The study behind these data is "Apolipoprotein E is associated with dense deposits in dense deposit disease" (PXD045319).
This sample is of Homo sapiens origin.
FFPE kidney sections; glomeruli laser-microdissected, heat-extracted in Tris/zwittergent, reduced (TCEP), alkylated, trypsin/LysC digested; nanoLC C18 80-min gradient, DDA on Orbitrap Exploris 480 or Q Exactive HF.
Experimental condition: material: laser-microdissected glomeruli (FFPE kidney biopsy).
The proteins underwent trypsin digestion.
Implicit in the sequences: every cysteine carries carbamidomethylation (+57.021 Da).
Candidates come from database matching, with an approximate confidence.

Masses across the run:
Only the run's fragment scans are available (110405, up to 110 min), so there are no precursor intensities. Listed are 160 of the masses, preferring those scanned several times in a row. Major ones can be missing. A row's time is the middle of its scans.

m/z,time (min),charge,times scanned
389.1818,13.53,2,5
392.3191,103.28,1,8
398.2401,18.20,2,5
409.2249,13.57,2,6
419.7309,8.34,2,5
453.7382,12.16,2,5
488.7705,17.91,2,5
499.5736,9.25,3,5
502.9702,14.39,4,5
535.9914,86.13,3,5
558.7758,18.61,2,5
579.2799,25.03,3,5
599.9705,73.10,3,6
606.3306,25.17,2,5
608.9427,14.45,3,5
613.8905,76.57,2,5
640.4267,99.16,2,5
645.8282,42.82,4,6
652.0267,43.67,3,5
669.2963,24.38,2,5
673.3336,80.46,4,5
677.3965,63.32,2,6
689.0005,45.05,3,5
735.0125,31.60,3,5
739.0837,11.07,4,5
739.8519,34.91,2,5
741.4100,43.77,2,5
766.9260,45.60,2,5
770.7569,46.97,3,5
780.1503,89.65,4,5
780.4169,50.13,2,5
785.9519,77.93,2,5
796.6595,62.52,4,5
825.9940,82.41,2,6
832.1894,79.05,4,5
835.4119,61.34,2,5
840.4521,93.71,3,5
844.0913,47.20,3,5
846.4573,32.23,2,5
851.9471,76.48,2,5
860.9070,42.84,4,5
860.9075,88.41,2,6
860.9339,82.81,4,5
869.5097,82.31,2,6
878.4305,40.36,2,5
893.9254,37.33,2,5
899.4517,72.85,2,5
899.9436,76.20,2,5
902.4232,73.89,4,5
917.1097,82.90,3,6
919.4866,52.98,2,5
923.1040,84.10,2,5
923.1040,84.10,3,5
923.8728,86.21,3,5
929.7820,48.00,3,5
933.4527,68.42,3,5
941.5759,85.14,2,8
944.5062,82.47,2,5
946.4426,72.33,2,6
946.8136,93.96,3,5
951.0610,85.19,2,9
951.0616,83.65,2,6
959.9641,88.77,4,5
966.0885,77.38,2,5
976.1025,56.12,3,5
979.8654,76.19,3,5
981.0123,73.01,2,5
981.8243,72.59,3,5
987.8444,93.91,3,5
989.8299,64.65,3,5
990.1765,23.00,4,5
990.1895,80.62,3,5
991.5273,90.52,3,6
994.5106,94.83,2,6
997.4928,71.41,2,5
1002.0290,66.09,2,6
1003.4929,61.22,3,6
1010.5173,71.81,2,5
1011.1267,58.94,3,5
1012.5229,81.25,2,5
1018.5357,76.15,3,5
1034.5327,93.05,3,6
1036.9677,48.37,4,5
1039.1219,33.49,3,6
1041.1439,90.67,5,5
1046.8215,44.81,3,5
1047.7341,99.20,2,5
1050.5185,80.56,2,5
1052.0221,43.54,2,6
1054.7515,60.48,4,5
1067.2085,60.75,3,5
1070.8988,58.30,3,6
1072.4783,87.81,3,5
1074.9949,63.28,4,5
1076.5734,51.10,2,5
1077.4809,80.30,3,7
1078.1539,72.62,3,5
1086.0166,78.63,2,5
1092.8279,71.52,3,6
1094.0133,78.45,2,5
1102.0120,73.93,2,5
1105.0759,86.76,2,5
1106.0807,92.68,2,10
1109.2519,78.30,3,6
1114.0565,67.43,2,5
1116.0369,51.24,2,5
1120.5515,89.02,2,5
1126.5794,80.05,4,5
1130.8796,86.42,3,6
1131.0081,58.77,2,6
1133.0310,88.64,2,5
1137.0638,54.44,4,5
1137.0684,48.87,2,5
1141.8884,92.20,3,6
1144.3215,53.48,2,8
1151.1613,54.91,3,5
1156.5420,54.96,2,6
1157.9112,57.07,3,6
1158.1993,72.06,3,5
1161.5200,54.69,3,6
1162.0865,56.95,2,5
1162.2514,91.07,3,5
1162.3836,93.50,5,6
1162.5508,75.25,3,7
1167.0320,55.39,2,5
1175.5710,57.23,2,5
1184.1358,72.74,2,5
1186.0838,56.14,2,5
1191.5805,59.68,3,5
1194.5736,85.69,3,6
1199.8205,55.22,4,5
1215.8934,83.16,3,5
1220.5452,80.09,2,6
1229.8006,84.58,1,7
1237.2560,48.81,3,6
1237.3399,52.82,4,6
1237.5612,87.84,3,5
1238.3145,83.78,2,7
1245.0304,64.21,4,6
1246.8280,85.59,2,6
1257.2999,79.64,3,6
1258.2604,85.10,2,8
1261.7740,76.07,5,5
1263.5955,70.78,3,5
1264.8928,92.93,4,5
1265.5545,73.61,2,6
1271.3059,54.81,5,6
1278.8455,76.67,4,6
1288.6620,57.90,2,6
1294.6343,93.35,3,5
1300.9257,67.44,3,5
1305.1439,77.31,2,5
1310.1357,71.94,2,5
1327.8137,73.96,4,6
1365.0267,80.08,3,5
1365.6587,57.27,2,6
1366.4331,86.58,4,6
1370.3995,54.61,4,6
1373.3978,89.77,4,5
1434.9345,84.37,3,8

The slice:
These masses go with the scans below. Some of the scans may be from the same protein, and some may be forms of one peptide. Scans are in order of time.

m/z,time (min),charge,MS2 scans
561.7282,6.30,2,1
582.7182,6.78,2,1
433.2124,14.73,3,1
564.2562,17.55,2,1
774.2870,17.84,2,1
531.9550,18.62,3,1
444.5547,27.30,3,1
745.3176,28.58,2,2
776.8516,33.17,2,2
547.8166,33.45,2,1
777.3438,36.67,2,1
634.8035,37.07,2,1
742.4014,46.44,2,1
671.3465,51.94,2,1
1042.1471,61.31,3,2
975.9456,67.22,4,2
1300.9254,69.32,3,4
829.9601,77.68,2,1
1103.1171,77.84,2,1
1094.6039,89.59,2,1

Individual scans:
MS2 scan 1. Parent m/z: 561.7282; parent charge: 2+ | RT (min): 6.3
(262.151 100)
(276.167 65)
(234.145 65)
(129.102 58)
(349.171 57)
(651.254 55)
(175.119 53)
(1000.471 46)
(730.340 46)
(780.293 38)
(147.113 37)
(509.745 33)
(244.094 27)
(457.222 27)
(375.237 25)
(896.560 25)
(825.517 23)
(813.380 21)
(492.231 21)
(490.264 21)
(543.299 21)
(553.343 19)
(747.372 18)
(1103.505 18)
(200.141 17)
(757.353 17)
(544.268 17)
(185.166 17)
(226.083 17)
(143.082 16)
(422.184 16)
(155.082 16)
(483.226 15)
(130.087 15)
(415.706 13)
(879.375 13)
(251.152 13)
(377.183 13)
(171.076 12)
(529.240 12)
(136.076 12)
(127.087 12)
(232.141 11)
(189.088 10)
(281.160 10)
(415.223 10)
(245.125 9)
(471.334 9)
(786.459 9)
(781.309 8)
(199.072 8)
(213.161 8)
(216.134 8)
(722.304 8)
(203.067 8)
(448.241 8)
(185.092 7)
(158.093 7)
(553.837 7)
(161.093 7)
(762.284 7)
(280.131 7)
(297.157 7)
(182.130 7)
Peak labels: 158.093 is y1-NH3+ | 175.119 is y1+ | 226.083 is b2-H2O+ | 244.094 is b2+ | 245.125 is y2-NH3+ | 262.151 is y2+ | 422.184 is y3+ | 651.254 is y6+ | 762.284 is y7-H2O+ | 780.293 is y7+ | 879.375 is y8+
Putative peptide: ENVEGGDCSR (prob. 99%)

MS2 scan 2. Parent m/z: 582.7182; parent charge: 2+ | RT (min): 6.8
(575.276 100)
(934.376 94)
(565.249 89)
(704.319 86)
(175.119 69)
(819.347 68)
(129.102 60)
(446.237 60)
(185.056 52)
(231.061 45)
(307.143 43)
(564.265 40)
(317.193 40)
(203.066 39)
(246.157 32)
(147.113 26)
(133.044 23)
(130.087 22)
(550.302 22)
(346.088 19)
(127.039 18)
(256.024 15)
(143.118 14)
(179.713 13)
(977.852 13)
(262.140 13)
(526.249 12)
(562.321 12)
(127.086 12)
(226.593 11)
Peak labels: 129.102 is y1-H2O+ | 130.087 is y1-NH3+ | 133.044 is imm C(cam) | 147.113 is y1+ | 203.066 is a2+ | 231.061 is b2+ | 307.143 is y2+ | 346.088 is b3+ | 704.319 is y5+ | 819.347 is y6+ | 934.376 is y7+
Putative peptide: DDDDWNPCK (prob. 99%)

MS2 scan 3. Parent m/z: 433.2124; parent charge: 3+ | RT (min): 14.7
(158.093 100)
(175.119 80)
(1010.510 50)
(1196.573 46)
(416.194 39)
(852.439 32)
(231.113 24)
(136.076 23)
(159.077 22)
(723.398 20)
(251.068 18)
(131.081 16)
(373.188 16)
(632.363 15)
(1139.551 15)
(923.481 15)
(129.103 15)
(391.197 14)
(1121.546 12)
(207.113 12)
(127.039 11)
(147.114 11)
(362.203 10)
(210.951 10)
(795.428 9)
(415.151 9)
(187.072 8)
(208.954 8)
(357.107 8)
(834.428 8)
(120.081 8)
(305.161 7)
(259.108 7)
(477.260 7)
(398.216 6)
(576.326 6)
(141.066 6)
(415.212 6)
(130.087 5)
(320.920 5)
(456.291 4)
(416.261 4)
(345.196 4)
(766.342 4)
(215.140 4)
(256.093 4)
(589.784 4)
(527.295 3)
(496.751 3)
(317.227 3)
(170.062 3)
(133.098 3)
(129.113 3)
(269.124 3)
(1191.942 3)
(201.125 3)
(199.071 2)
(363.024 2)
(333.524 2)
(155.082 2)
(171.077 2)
Peak labels: 120.081 is imm F | 129.113 is imm R | 131.081 is a2+ | 141.066 is b2-H2O+ | 158.093 is y1-NH3+ | 159.077 is b2+ | 175.119 is y1+ | 187.072 is int GE | 317.227 is y2+ | 362.203 is y5++ | 477.260 is y3+ | 496.751 is y8-H2O++ | 576.326 is y4+ | 589.784 is y10-H2O++ | 723.398 is y5+ | 834.428 is y6-H2O+ | 852.439 is y6+ | 923.481 is y7+ | 1010.510 is y8+ | 1121.546 is y9-H2O+ | 1139.551 is y9+ | 1196.573 is y10+
Putative peptide: TGESAEFVCK(+14.02)R (prob. 90%)

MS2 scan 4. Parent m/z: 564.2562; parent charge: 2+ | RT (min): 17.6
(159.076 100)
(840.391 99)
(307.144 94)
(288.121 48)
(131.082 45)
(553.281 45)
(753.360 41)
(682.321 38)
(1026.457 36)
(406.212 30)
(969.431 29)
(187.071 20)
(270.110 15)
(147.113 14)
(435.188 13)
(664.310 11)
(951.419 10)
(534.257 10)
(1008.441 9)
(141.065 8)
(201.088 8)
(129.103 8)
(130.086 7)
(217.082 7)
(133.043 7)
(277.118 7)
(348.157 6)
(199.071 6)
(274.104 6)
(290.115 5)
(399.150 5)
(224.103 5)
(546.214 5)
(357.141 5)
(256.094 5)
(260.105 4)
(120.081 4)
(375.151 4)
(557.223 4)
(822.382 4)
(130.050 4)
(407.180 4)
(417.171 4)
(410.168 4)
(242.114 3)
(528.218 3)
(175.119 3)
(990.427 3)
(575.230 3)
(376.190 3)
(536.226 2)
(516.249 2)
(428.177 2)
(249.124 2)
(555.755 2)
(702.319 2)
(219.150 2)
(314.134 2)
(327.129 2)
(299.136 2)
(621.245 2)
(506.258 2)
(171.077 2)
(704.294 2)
Compared with scan 3, this peptide measures about 170.12 Da lighter. Recurring here: that scan's b2+. Moved by the same mass: scan 3's y2+ to 147.113 (y1+ here), y3+ to 307.144 (y2+ here), y4+ to 406.212 (y3+ here), y5+ to 553.281 (y4+ here), y6+ to 682.321 (y5+ here).
Peak labels: 120.081 is imm F | 129.103 is y1-H2O+ | 130.086 is y1-NH3+ | 131.082 is a2+ | 133.043 is imm C(cam) | 141.065 is b2-H2O+ | 147.113 is y1+ | 159.076 is b2+ | 187.071 is int GE | 199.071 is int ES-H2O | 201.088 is int AE | 217.082 is int ES | 249.124 is int EF-CO | 256.094 is int GES-H2O | 260.105 is int VC | 270.110 is b3-H2O+ | 274.104 is int GES | 277.118 is int EF | 288.121 is b3+ | 290.115 is y2-NH3+ | 307.144 is y2+ | 348.157 is int AEF | 357.141 is b4-H2O+ | 375.151 is b4+ | 406.212 is y3+ | 428.177 is b5-H2O+ | 435.188 is int SAEF | 553.281 is y4+ | 557.223 is b6-H2O+ | 575.230 is b6+ | 664.310 is y5-H2O+ | 682.321 is y5+ | 704.294 is b7-H2O+ | 753.360 is y6+ | 822.382 is y7-H2O+ | 840.391 is y7+ | 951.419 is y8-H2O+ | 969.431 is y8+ | 1008.441 is y9-H2O+ | 1026.457 is y9+
Putative peptide: TGESAEFVCK (prob. 99%)

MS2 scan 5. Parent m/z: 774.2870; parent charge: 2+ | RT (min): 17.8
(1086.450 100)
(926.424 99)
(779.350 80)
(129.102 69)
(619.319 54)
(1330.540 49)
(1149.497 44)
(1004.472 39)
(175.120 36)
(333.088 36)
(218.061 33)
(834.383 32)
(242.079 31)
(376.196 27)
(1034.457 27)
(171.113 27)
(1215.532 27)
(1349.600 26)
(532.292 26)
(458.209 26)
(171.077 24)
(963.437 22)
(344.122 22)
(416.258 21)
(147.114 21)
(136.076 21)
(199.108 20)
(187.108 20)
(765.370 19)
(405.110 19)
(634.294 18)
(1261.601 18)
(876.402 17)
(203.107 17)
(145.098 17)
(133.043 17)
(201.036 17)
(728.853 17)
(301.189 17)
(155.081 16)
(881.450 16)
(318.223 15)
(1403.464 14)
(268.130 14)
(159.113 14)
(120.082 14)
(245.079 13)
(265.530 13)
Peak labels: 120.082 is imm F | 133.043 is imm C(cam) | 159.113 is int VS-CO | 175.120 is y1+ | 187.108 is int VS | 218.061 is b2+ | 245.079 is int DE | 333.088 is b3+ | 376.196 is y3+ | 405.110 is int CDE | 532.292 is y5+ | 619.319 is y6+ | 779.350 is y7+ | 926.424 is y8+ | 1086.450 is y9+
Putative peptide: GCDECFCSGVSNR (prob. 99%)
Probable second peptide in the scan: TPSLDAEGSNCPATK [z=2] - 147.114 is y1+ | 199.108 is b2+ | 834.383 is y8+ | 1034.457 is y10+ | 1149.497 is y11+ | 1349.600 is y13+

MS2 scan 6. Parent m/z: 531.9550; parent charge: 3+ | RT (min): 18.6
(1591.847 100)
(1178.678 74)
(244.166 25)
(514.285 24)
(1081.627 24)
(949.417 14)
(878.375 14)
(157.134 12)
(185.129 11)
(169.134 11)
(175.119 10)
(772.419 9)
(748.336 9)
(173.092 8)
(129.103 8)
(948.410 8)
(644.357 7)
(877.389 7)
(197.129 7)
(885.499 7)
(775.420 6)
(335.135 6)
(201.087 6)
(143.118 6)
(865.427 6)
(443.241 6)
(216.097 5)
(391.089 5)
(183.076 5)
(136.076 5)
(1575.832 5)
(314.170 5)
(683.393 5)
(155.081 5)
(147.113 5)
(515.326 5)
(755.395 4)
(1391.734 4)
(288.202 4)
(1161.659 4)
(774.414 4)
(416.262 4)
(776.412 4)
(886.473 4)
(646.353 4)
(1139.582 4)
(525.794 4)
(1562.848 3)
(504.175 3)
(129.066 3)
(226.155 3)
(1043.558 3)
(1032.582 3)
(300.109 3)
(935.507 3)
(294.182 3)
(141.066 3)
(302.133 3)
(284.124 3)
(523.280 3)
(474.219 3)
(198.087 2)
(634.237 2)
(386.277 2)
Peak labels: 129.103 is y1-H2O+ | 147.113 is y1+ | 173.092 is a2+ | 183.076 is b2-H2O+ | 185.129 is y3-NH3++ | 201.087 is b2+ | 226.155 is y2-H2O+ | 244.166 is y2+ | 284.124 is b3-H2O+ | 294.182 is int PPV | 302.133 is b3+ | 314.170 is y5-NH3++ | 386.277 is y3+ | 644.357 is y5+ | 755.395 is y6-NH3+ | 772.419 is y6+ | 885.499 is y7+ | 1081.627 is y9+ | 1161.659 is y10-NH3+ | 1178.678 is y10+
Putative peptide: EATNPPVIQEEK(+14.02)PK (prob. 90%)

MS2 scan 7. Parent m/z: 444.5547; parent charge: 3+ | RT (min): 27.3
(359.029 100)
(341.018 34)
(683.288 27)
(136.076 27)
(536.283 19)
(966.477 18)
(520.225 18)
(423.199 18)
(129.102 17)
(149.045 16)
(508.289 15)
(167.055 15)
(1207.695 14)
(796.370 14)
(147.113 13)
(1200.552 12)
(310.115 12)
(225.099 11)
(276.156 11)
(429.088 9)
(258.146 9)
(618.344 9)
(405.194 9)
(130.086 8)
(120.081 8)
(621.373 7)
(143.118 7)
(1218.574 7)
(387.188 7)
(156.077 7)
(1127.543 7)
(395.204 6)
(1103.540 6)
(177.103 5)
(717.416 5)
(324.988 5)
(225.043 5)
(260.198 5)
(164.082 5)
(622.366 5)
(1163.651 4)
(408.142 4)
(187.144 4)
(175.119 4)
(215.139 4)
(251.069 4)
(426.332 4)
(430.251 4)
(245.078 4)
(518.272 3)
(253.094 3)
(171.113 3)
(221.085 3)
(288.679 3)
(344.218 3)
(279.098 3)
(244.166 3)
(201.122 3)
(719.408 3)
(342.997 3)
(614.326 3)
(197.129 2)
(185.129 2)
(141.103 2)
Peak labels: 129.102 is y1-H2O+ | 130.086 is y1-NH3+ | 136.076 is imm Y | 147.113 is y1+ | 201.122 is a2+ | 258.146 is y2-H2O+ | 276.156 is y2+ | 310.115 is int N(+0.98)HG | 387.188 is y3-H2O+ | 395.204 is a4+ | 405.194 is y3+ | 408.142 is int YDE | 423.199 is b4+ | 508.289 is a5+ | 518.272 is b5-H2O+ | 520.225 is y4+ | 536.283 is b5+ | 683.288 is y5+ | 796.370 is y6+ | 966.477 is y8+ | 1103.540 is y9+ | 1200.552 is y10-H2O+ | 1218.574 is y10+
Putative peptide: IN(+0.98)HGILYDEEK (prob. 95%)

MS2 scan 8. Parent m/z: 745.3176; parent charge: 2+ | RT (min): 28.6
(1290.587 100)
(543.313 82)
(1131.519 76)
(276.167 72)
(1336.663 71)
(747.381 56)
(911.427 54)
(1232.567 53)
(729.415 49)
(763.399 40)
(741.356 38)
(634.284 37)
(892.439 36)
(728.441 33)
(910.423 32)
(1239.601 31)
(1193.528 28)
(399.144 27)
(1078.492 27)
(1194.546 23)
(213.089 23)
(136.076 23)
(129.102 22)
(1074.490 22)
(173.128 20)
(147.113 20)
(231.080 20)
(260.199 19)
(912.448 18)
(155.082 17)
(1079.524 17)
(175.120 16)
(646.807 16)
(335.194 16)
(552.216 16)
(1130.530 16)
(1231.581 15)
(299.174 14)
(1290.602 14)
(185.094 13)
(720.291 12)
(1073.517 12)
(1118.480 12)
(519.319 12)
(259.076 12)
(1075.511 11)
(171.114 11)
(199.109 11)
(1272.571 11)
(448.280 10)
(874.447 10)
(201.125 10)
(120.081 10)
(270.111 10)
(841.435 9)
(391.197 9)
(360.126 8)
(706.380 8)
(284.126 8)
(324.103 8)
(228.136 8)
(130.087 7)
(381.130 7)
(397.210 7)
Peak labels: no assignments
Putative peptide: no confident match

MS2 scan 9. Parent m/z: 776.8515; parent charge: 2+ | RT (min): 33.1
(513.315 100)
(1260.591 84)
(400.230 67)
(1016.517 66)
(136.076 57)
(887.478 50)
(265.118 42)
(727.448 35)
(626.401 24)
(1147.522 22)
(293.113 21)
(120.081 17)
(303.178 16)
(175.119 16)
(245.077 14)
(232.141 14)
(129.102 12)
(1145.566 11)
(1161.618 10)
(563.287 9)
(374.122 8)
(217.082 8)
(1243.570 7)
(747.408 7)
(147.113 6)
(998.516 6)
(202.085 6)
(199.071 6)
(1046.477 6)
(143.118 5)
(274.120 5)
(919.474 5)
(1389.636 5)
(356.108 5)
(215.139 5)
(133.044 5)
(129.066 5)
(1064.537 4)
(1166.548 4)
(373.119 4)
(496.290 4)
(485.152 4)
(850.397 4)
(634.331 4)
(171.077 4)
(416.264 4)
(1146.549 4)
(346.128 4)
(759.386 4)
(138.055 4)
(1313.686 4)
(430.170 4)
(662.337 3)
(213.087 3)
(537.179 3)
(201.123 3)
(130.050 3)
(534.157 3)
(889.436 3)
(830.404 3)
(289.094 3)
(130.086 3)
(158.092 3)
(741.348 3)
Peak labels: 129.066 is int AG | 133.044 is imm C(cam) | 136.076 is imm Y | 158.092 is y1-NH3+ | 175.119 is y1+ | 215.139 is int TL | 217.082 is int ED-CO | 232.141 is y2+ | 245.077 is int ED | 265.118 is a2+ | 293.113 is b2+ | 303.178 is y3+ | 356.108 is int EDE-H2O | 374.122 is int EDE | 416.264 is y4+ | 496.290 is y5-NH3+ | 513.315 is y5+ | 537.179 is b4+ | 626.401 is y6+ | 727.448 is y7+ | 887.478 is y8+ | 998.516 is y9-H2O+ | 1016.517 is y9+ | 1145.566 is y10+ | 1243.570 is y11-NH3+ | 1260.591 is y11+ | 1389.636 is y12+
Putative peptide: YEDEECTLPIAGR (prob. 99%)

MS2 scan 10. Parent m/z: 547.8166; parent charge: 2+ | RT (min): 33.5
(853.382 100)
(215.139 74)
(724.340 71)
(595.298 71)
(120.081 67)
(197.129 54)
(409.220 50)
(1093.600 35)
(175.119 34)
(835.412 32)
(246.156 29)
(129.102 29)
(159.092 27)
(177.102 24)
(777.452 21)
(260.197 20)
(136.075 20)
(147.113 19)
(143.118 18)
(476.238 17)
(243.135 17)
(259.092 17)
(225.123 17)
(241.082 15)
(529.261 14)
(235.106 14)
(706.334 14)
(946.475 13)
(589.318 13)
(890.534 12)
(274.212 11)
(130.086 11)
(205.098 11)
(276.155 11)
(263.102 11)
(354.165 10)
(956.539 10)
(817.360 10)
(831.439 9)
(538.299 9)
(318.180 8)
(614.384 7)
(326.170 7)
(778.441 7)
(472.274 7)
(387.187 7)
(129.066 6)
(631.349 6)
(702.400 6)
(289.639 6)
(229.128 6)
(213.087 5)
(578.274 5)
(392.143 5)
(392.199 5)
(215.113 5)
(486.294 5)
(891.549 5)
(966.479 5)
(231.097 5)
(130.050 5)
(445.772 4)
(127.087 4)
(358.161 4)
Peak labels: no assignments
Putative peptide: not identified

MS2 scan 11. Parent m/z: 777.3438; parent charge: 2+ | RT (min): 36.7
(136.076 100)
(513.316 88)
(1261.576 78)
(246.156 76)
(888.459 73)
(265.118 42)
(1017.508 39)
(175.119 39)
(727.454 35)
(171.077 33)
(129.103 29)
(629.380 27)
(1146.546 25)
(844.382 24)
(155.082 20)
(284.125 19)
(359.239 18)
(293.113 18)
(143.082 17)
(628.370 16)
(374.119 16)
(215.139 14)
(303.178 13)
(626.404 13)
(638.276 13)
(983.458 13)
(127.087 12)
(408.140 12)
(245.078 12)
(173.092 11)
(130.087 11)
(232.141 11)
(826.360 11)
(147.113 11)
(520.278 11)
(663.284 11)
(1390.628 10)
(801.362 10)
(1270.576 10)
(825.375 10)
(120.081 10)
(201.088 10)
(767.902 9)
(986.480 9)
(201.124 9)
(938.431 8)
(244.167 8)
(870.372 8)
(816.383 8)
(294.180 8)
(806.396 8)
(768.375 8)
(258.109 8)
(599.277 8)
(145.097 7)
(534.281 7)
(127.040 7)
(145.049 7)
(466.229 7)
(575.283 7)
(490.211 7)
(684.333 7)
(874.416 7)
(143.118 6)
Peak labels: no assignments
Putative peptide: none found

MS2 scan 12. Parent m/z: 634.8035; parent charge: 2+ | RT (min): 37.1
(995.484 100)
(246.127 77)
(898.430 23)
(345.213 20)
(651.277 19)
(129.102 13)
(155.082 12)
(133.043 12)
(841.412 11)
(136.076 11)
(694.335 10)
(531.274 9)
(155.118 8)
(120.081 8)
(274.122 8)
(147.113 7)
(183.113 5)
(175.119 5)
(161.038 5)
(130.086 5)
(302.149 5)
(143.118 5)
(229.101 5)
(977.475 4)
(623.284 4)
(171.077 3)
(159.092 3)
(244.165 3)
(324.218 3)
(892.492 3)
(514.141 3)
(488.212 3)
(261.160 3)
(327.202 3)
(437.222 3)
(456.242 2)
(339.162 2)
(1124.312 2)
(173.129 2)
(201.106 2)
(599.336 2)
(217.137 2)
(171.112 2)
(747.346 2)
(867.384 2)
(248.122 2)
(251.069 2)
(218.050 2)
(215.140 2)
Peak labels: 120.081 is imm F | 129.102 is y1-H2O+ | 130.086 is y1-NH3+ | 133.043 is a1+ | 136.076 is imm Y | 147.113 is y1+ | 155.082 is int PG | 246.127 is a2+ | 274.122 is b2+ | 302.149 is int PGF | 327.202 is y3-H2O+ | 339.162 is y6-NH3++ | 345.213 is y3+ | 456.242 is y4-H2O+ | 531.274 is y5+ | 651.277 is int PGFYGE | 694.335 is y6+ | 841.412 is y7+ | 898.430 is y8+ | 977.475 is y9-H2O+ | 995.484 is y9+
Putative peptide: CLPGFYGEPTK (prob. 99%)

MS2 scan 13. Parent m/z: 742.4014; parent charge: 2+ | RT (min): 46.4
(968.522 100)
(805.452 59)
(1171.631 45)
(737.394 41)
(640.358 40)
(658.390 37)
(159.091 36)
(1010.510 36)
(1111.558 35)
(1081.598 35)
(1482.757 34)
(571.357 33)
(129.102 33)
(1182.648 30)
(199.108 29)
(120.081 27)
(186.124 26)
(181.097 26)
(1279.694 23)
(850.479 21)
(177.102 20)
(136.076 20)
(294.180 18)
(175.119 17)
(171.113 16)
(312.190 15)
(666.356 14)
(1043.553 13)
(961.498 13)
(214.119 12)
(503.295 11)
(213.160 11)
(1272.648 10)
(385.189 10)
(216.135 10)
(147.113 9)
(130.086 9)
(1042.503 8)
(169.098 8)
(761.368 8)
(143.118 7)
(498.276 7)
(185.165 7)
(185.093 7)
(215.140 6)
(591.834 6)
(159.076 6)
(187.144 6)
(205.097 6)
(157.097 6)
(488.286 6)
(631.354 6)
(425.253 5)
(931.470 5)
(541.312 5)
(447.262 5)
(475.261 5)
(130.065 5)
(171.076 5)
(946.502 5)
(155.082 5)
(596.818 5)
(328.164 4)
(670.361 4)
Peak labels: 120.081 is imm F | 129.102 is y1-H2O+ | 130.086 is y1-NH3+ | 136.076 is imm Y | 147.113 is y1+ | 157.097 is int SP-CO | 169.098 is int PA | 171.113 is int PT-CO | 177.102 is a2+ | 181.097 is int PT-H2O | 185.093 is int SP | 187.144 is int TI-CO | 199.108 is int PT | 205.097 is b2+ | 215.140 is int TI | 294.180 is int PTI-H2O | 312.190 is int PTI | 385.189 is b4-H2O+ | 425.253 is int PANK(+14.02) | 498.276 is b5-H2O+ | 541.312 is y9++ | 571.357 is y5+ | 591.834 is y10++ | 631.354 is y11-H2O++ | 640.358 is y11++ | 658.390 is y6+ | 805.452 is y7+ | 968.522 is y8+ | 1010.510 is b9+ | 1081.598 is y9+ | 1182.648 is y10+ | 1279.694 is y11+
Putative peptide: GFPTIYFSPANK(+14.02)K (prob. 85%)

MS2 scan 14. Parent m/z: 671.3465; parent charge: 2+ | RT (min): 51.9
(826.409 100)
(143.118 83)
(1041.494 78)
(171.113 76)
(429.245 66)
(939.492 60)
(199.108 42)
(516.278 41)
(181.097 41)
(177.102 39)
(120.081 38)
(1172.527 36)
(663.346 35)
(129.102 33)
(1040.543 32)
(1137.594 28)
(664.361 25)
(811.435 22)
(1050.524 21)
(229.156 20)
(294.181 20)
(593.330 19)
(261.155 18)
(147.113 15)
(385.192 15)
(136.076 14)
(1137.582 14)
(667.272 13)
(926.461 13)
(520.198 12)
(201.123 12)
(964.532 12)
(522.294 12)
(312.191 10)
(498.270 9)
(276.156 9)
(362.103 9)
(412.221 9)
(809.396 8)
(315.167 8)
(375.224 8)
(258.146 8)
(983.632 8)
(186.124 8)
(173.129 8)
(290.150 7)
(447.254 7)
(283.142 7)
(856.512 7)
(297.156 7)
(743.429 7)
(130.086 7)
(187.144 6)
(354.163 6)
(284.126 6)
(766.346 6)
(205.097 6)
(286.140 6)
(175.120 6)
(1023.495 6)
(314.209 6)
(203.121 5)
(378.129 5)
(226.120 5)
Relative to scan 13, the neutral mass is about 142.11 Da lighter. The peaks in common include scan 13's b2+ and y1+. Moved by the same mass: that scan's y5+ to 429.245 (y4+ here), y7+ to 663.346 (y6+ here), y9+ to 939.492 (y8+ here), y10+ to 1040.543 (y9+ here), y11+ to 1137.594 (y10+ here).
Peak labels: 120.081 is imm F | 129.102 is y1-H2O+ | 130.086 is y1-NH3+ | 136.076 is imm Y | 147.113 is y1+ | 177.102 is a2+ | 181.097 is int PT-H2O | 199.108 is int PT | 205.097 is b2+ | 261.155 is y2+ | 283.142 is int PAN | 294.181 is int PTI-H2O | 312.191 is int PTI | 315.167 is y3-NH3+ | 412.221 is y4-NH3+ | 429.245 is y4+ | 498.270 is b5-H2O+ | 516.278 is b5+ | 663.346 is y6+ | 826.409 is b7+ | 939.492 is y8+ | 1040.543 is y9+ | 1137.594 is y10+
Putative peptide: GFPTIYFSPANK (prob. 99%)
Probable second peptide in the scan: AVMDDFAAFVEK [z=2] - 171.113 is b2+ | 276.156 is y2+ | 375.224 is y3+ | 522.294 is y4+ | 593.330 is y5+ | 811.435 is y7+ | 926.461 is y8+ | 1041.494 is y9+ | 1172.527 is y10+

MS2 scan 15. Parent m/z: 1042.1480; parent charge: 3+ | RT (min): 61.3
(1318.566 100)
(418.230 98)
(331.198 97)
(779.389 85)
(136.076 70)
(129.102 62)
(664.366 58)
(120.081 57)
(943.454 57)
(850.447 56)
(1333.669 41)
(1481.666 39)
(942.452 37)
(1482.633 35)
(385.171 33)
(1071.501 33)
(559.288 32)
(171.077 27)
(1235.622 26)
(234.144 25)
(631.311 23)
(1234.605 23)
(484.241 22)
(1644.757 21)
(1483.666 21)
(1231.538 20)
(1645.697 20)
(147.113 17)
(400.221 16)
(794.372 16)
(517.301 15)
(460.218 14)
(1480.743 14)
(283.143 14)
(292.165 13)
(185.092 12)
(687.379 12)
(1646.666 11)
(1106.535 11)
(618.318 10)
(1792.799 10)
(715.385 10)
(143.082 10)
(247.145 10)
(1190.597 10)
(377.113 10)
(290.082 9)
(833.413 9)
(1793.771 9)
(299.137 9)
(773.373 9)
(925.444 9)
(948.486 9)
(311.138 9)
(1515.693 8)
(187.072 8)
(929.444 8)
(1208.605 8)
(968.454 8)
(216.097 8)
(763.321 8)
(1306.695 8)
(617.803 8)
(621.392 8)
Peak labels: 120.081 is imm F | 129.102 is y1-H2O+ | 136.076 is imm Y | 147.113 is y1+ | 185.092 is int SP | 187.072 is int GE | 216.097 is int SQ | 234.144 is y2+ | 247.145 is int VF | 283.143 is int FY-CO | 290.082 is int CE | 292.165 is b2+ | 311.138 is int FY | 331.198 is y3+ | 377.113 is int SCE | 385.171 is int PTGE | 400.221 is y4-H2O+ | 418.230 is y4+ | 460.218 is int PFSQ | 484.241 is int PTGEV | 517.301 is y5+ | 559.288 is int PFSQV | 617.803 is b11++ | 631.311 is int PTGEVF | 664.366 is y6+ | 779.389 is y7+ | 833.413 is b7-NH3+ | 850.447 is b7+ | 925.444 is y8-NH3+ | 942.452 is y8+ | 1071.501 is y9+ | 1231.538 is y10+ | 1234.605 is b11+ | 1318.566 is y11+ | 1333.669 is b12+ | 1480.743 is b13+
Putative peptide: YKPFSQVPTGEVFYYSCEYN(+0.98)FVSPSK (prob. 99%)

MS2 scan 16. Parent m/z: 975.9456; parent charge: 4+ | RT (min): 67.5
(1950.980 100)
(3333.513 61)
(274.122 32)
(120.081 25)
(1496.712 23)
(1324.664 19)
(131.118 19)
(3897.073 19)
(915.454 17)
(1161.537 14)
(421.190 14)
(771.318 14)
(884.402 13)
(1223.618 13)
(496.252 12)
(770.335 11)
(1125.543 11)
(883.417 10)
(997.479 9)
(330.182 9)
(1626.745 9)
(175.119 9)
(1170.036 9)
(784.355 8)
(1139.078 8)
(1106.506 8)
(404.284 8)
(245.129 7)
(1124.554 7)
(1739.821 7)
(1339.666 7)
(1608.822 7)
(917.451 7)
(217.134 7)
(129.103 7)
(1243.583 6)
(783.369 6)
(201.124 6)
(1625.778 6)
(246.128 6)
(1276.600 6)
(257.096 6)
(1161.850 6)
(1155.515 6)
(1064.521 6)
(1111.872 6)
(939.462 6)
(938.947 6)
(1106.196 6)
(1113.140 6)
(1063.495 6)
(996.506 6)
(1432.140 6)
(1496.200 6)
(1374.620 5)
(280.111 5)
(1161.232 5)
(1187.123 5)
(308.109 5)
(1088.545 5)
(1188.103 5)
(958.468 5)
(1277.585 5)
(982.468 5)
Peak labels: 120.081 is imm F | 175.119 is y1+ | 246.128 is a2+ | 274.122 is b2+ | 421.190 is b3+ | 496.252 is y4+ | 770.335 is y6+ | 883.417 is y7+ | 996.506 is y8+ | 1124.554 is y9+ | 1155.515 is b9+ | 1223.618 is y10+ | 1276.600 is y23++ | 1324.664 is y11+ | 1496.712 is y13+ | 1625.778 is y14+ | 3333.513 is y30+
Putative peptide: LCFFPFVEN(+0.98)GHSESSGQTHLEGDTVQIICNTGYR (prob. 35%)

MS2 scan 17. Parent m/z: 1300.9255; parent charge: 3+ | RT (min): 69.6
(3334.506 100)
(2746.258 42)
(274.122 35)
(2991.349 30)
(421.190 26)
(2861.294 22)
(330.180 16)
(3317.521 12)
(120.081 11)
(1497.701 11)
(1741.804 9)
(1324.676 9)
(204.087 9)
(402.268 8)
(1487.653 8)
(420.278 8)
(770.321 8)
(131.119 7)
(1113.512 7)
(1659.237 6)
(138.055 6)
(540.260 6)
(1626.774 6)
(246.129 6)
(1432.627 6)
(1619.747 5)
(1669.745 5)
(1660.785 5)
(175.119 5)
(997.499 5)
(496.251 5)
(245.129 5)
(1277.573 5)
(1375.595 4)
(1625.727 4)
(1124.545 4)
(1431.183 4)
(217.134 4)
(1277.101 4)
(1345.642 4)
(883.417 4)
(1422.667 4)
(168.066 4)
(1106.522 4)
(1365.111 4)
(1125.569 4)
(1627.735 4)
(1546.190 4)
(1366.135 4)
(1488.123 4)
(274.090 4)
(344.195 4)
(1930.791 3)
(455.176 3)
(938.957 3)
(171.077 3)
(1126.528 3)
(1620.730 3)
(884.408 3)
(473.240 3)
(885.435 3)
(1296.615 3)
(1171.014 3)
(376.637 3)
Peak labels: 120.081 is imm F | 175.119 is y1+ | 246.129 is a2+ | 274.122 is b2+ | 344.195 is int PFV | 421.190 is b3+ | 455.176 is int CFF | 473.240 is int PFVE | 496.251 is y4+ | 770.321 is y6+ | 883.417 is y7+ | 938.957 is y16++ | 1277.101 is y23++ | 1365.111 is y25-H2O++ | 1422.667 is y12-H2O+ | 1497.701 is y13+ | 1626.774 is y14+ | 2861.294 is y26+
Putative peptide: LCFFPFVENGHSESSGQTHLEGDTVQ(+0.98)IICNTGYR (prob. 20%) / LCFFPFVENGHSESSGQTHLEGDTVQIICN(+0.98)TGYR (prob. 10%)
These differ only in where the modification sits.

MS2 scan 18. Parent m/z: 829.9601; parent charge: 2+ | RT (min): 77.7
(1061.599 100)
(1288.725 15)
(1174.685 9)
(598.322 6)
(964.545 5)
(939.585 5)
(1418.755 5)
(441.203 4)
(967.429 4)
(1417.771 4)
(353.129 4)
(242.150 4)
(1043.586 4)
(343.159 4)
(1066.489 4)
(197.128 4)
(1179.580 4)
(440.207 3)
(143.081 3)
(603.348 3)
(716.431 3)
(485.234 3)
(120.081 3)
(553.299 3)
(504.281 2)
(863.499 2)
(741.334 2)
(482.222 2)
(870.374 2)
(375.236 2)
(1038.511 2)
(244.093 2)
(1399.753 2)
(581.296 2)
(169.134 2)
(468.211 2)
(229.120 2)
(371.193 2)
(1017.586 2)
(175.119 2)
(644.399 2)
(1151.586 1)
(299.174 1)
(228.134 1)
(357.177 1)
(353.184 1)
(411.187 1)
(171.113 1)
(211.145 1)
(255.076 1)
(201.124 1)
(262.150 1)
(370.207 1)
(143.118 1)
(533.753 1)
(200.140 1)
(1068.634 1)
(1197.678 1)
Peak labels: 120.081 is imm F | 143.081 is b2+ | 143.118 is int AV-CO | 171.113 is int AV | 175.119 is y1+ | 200.140 is int NL-CO | 201.124 is int LS | 211.145 is int LP | 228.134 is int NL | 229.120 is int VE | 242.150 is b3+ | 244.093 is int EN | 262.150 is y2+ | 343.159 is int VEN | 353.184 is b4-H2O+ | 357.177 is int ENL | 371.193 is b4+ | 375.236 is y3+ | 468.211 is b5-NH3+ | 485.234 is b5+ | 504.281 is y4+ | 581.296 is b6-NH3+ | 598.322 is b6+ | 603.348 is y5+ | 716.431 is y6+ | 863.499 is y7+ | 964.545 is y8+ | 1043.586 is y9-H2O+ | 1061.599 is y9+ | 1174.685 is y10+ | 1288.725 is y11+ | 1399.753 is y12-H2O+ | 1417.771 is y12+
Putative peptide: AAVENLPTFLVELSR (prob. 99%)
Probable second peptide in the scan: AWRDPDEPVLLEEPVVLALAEK [z=3] - 644.399 is y6+ | 741.334 is b6+ | 870.374 is b7+ | 939.585 is y9+ | 967.429 is b8+ | 1068.634 is y10+ | 1179.580 is b10+ | 1197.678 is y11+

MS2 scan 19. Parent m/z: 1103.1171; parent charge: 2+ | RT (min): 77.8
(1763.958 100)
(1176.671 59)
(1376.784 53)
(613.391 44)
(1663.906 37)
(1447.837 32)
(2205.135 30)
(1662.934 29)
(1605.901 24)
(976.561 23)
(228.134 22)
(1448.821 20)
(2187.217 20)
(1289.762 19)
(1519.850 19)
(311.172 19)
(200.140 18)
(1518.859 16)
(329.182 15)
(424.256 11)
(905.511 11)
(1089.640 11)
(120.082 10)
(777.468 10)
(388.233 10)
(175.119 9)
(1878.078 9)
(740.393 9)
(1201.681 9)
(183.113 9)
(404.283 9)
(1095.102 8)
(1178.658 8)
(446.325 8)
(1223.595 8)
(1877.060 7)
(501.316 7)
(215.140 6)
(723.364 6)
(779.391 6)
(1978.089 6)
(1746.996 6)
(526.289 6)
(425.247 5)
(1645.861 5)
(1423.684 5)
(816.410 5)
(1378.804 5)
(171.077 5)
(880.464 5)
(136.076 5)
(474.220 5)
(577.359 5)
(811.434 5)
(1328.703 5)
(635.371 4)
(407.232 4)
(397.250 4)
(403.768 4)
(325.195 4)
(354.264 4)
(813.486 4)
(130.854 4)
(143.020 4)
Peak labels: 136.076 is imm Y | 175.119 is y1+ | 200.140 is a2+ | 215.140 is int TI | 228.134 is b2+ | 311.172 is b3-H2O+ | 329.182 is b3+ | 388.233 is y3+ | 424.256 is b4-H2O+ | 425.247 is b4-NH3+ | 501.316 is y4+ | 526.289 is b5-NH3+ | 740.393 is b8-H2O+ | 777.468 is y6+ | 811.434 is b9-H2O+ | 905.511 is y7+ | 976.561 is y8+ | 1089.640 is y9+ | 1176.671 is y10+ | 1289.762 is y11+ | 1376.784 is y12+ | 1447.837 is y13+ | 1518.859 is y14+ | 1519.850 is y14+ iso1 | 1605.901 is y15+ | 1645.861 is y16-NH3+ | 1662.934 is y16+ | 1763.958 is y17+ | 1877.060 is y18+ | 1878.078 is y18+ iso1 | 1978.089 is y19+
Putative peptide: QVTITGSAASISLAQYLINVR (prob. 99%)

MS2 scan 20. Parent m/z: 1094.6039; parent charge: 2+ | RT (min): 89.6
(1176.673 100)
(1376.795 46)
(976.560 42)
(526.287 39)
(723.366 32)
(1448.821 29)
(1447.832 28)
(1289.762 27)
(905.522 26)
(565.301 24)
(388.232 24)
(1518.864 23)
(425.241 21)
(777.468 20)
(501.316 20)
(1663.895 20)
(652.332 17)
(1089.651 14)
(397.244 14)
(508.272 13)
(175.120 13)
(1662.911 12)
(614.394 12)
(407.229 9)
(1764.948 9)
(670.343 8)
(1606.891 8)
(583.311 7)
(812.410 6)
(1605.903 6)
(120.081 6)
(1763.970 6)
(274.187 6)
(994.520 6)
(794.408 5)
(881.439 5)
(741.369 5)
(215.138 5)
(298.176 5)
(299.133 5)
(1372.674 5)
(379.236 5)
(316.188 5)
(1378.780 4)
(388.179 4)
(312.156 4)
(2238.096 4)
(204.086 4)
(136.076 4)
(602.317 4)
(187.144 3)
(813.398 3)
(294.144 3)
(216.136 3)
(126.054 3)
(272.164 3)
Compared with scan 19, this peptide measures about 17.03 Da lighter. Recurring here: that scan's y10+, y11+, y12+, y13+, y14+, y15+, y16+ and y17+. Moved by the same mass: scan 19's b3+ to 312.156.
Peak labels: 136.076 is imm Y | 175.120 is y1+ | 187.144 is int TI-CO | 215.138 is int TI | 272.164 is int ITG | 274.187 is y2+ | 294.144 is b3-H2O+ | 298.176 is int TIT-H2O | 312.156 is b3+ | 316.188 is int TIT | 388.232 is y3+ | 397.244 is a4+ | 407.229 is b4-H2O+ | 425.241 is b4+ | 501.316 is y4+ | 508.272 is b5-H2O+ | 526.287 is b5+ | 565.301 is b6-H2O+ | 583.311 is b6+ | 614.394 is y5+ | 652.332 is b7-H2O+ | 670.343 is b7+ | 723.366 is b8-H2O+ | 777.468 is y6+ | 794.408 is b9-H2O+ | 812.410 is b9+ | 881.439 is b10-H2O+ | 905.522 is y7+ | 976.560 is y8+ | 994.520 is b11-H2O+ | 1089.651 is y9+ | 1176.673 is y10+ | 1289.762 is y11+ | 1376.795 is y12+ | 1447.832 is y13+ | 1518.864 is y14+ | 1605.903 is y15+ | 1662.911 is y16+ | 1763.970 is y17+
Putative peptide: (-17.03)-QVTITGSAASISLAQYLINVR (prob. 99%)

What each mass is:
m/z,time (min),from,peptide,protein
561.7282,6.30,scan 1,ENVEGGDCSR,LAMA2
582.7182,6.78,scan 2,DDDDWNPCK,KPNB1
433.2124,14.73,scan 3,TGESAEFVCK(+14.02)R,CFHR1
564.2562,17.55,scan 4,TGESAEFVCK,CFHR1
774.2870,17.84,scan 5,GCDECFCSGVSNR,LAMA2
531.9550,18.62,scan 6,EATNPPVIQEEK(+14.02)PK,PDIA3
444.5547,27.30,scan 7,IN(+0.98)HGILYDEEK,CFHR1 (or a close relative)
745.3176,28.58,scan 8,unknown,-
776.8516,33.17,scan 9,YEDEECTLPIAGR,FBN1
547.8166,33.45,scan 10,unknown,-
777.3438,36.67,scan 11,unknown,-
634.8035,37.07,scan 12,CLPGFYGEPTK,LAMA2
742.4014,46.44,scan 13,GFPTIYFSPANK(+14.02)K,PDIA3
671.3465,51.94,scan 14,GFPTIYFSPANK,PDIA3
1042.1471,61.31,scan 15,YKPFSQVPTGEVFYYSCEYN(+0.98)FVSPSK,CFHR1 (or a close relative)
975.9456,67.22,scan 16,LCFFPFVEN(+0.98)GHSESSGQTHLEGDTVQIICNTGYR (only a guess),"CFHR1 (or a close relative), if the peptide is right"
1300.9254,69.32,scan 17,LCFFPFVENGHSESSGQTHLEGDTVQ(+0.98)IICNTGYR (only a guess),"CFHR1 (or a close relative), if the peptide is right"
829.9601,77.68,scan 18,AAVENLPTFLVELSR,KPNB1
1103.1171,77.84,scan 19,QVTITGSAASISLAQYLINVR,PCBP2
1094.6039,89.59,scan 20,(-17.03)-QVTITGSAASISLAQYLINVR,PCBP2

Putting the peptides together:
- Scans 1, 5 and 12: 3 peptides of Laminin subunit alpha-2 (LAMA2, P24043). These scans cover residues 490-499, 514-526 and 788-798 of its 3122 residues.
- Scans 2 and 18: 2 peptides of Importin subunit beta-1 (KPNB1, Q14974). These scans cover residues 28-42 and 338-346 of its 876 residues.
- Scans 3, 4, 7 and 15: 4 peptides of Complement factor H-related protein 1 (CFHR1, Q03591). These scans cover residues 28-64 and 292-302 of its 330 residues. 2 of the peptides could also come from a close relative. Scans 16 and 17 may belong here too.
- Scans 6, 13 and 14: 3 peptides of Protein disulfide-isomerase A3 (PDIA3, P30101). These scans cover residues 449-461 and 483-496 of its 505 residues.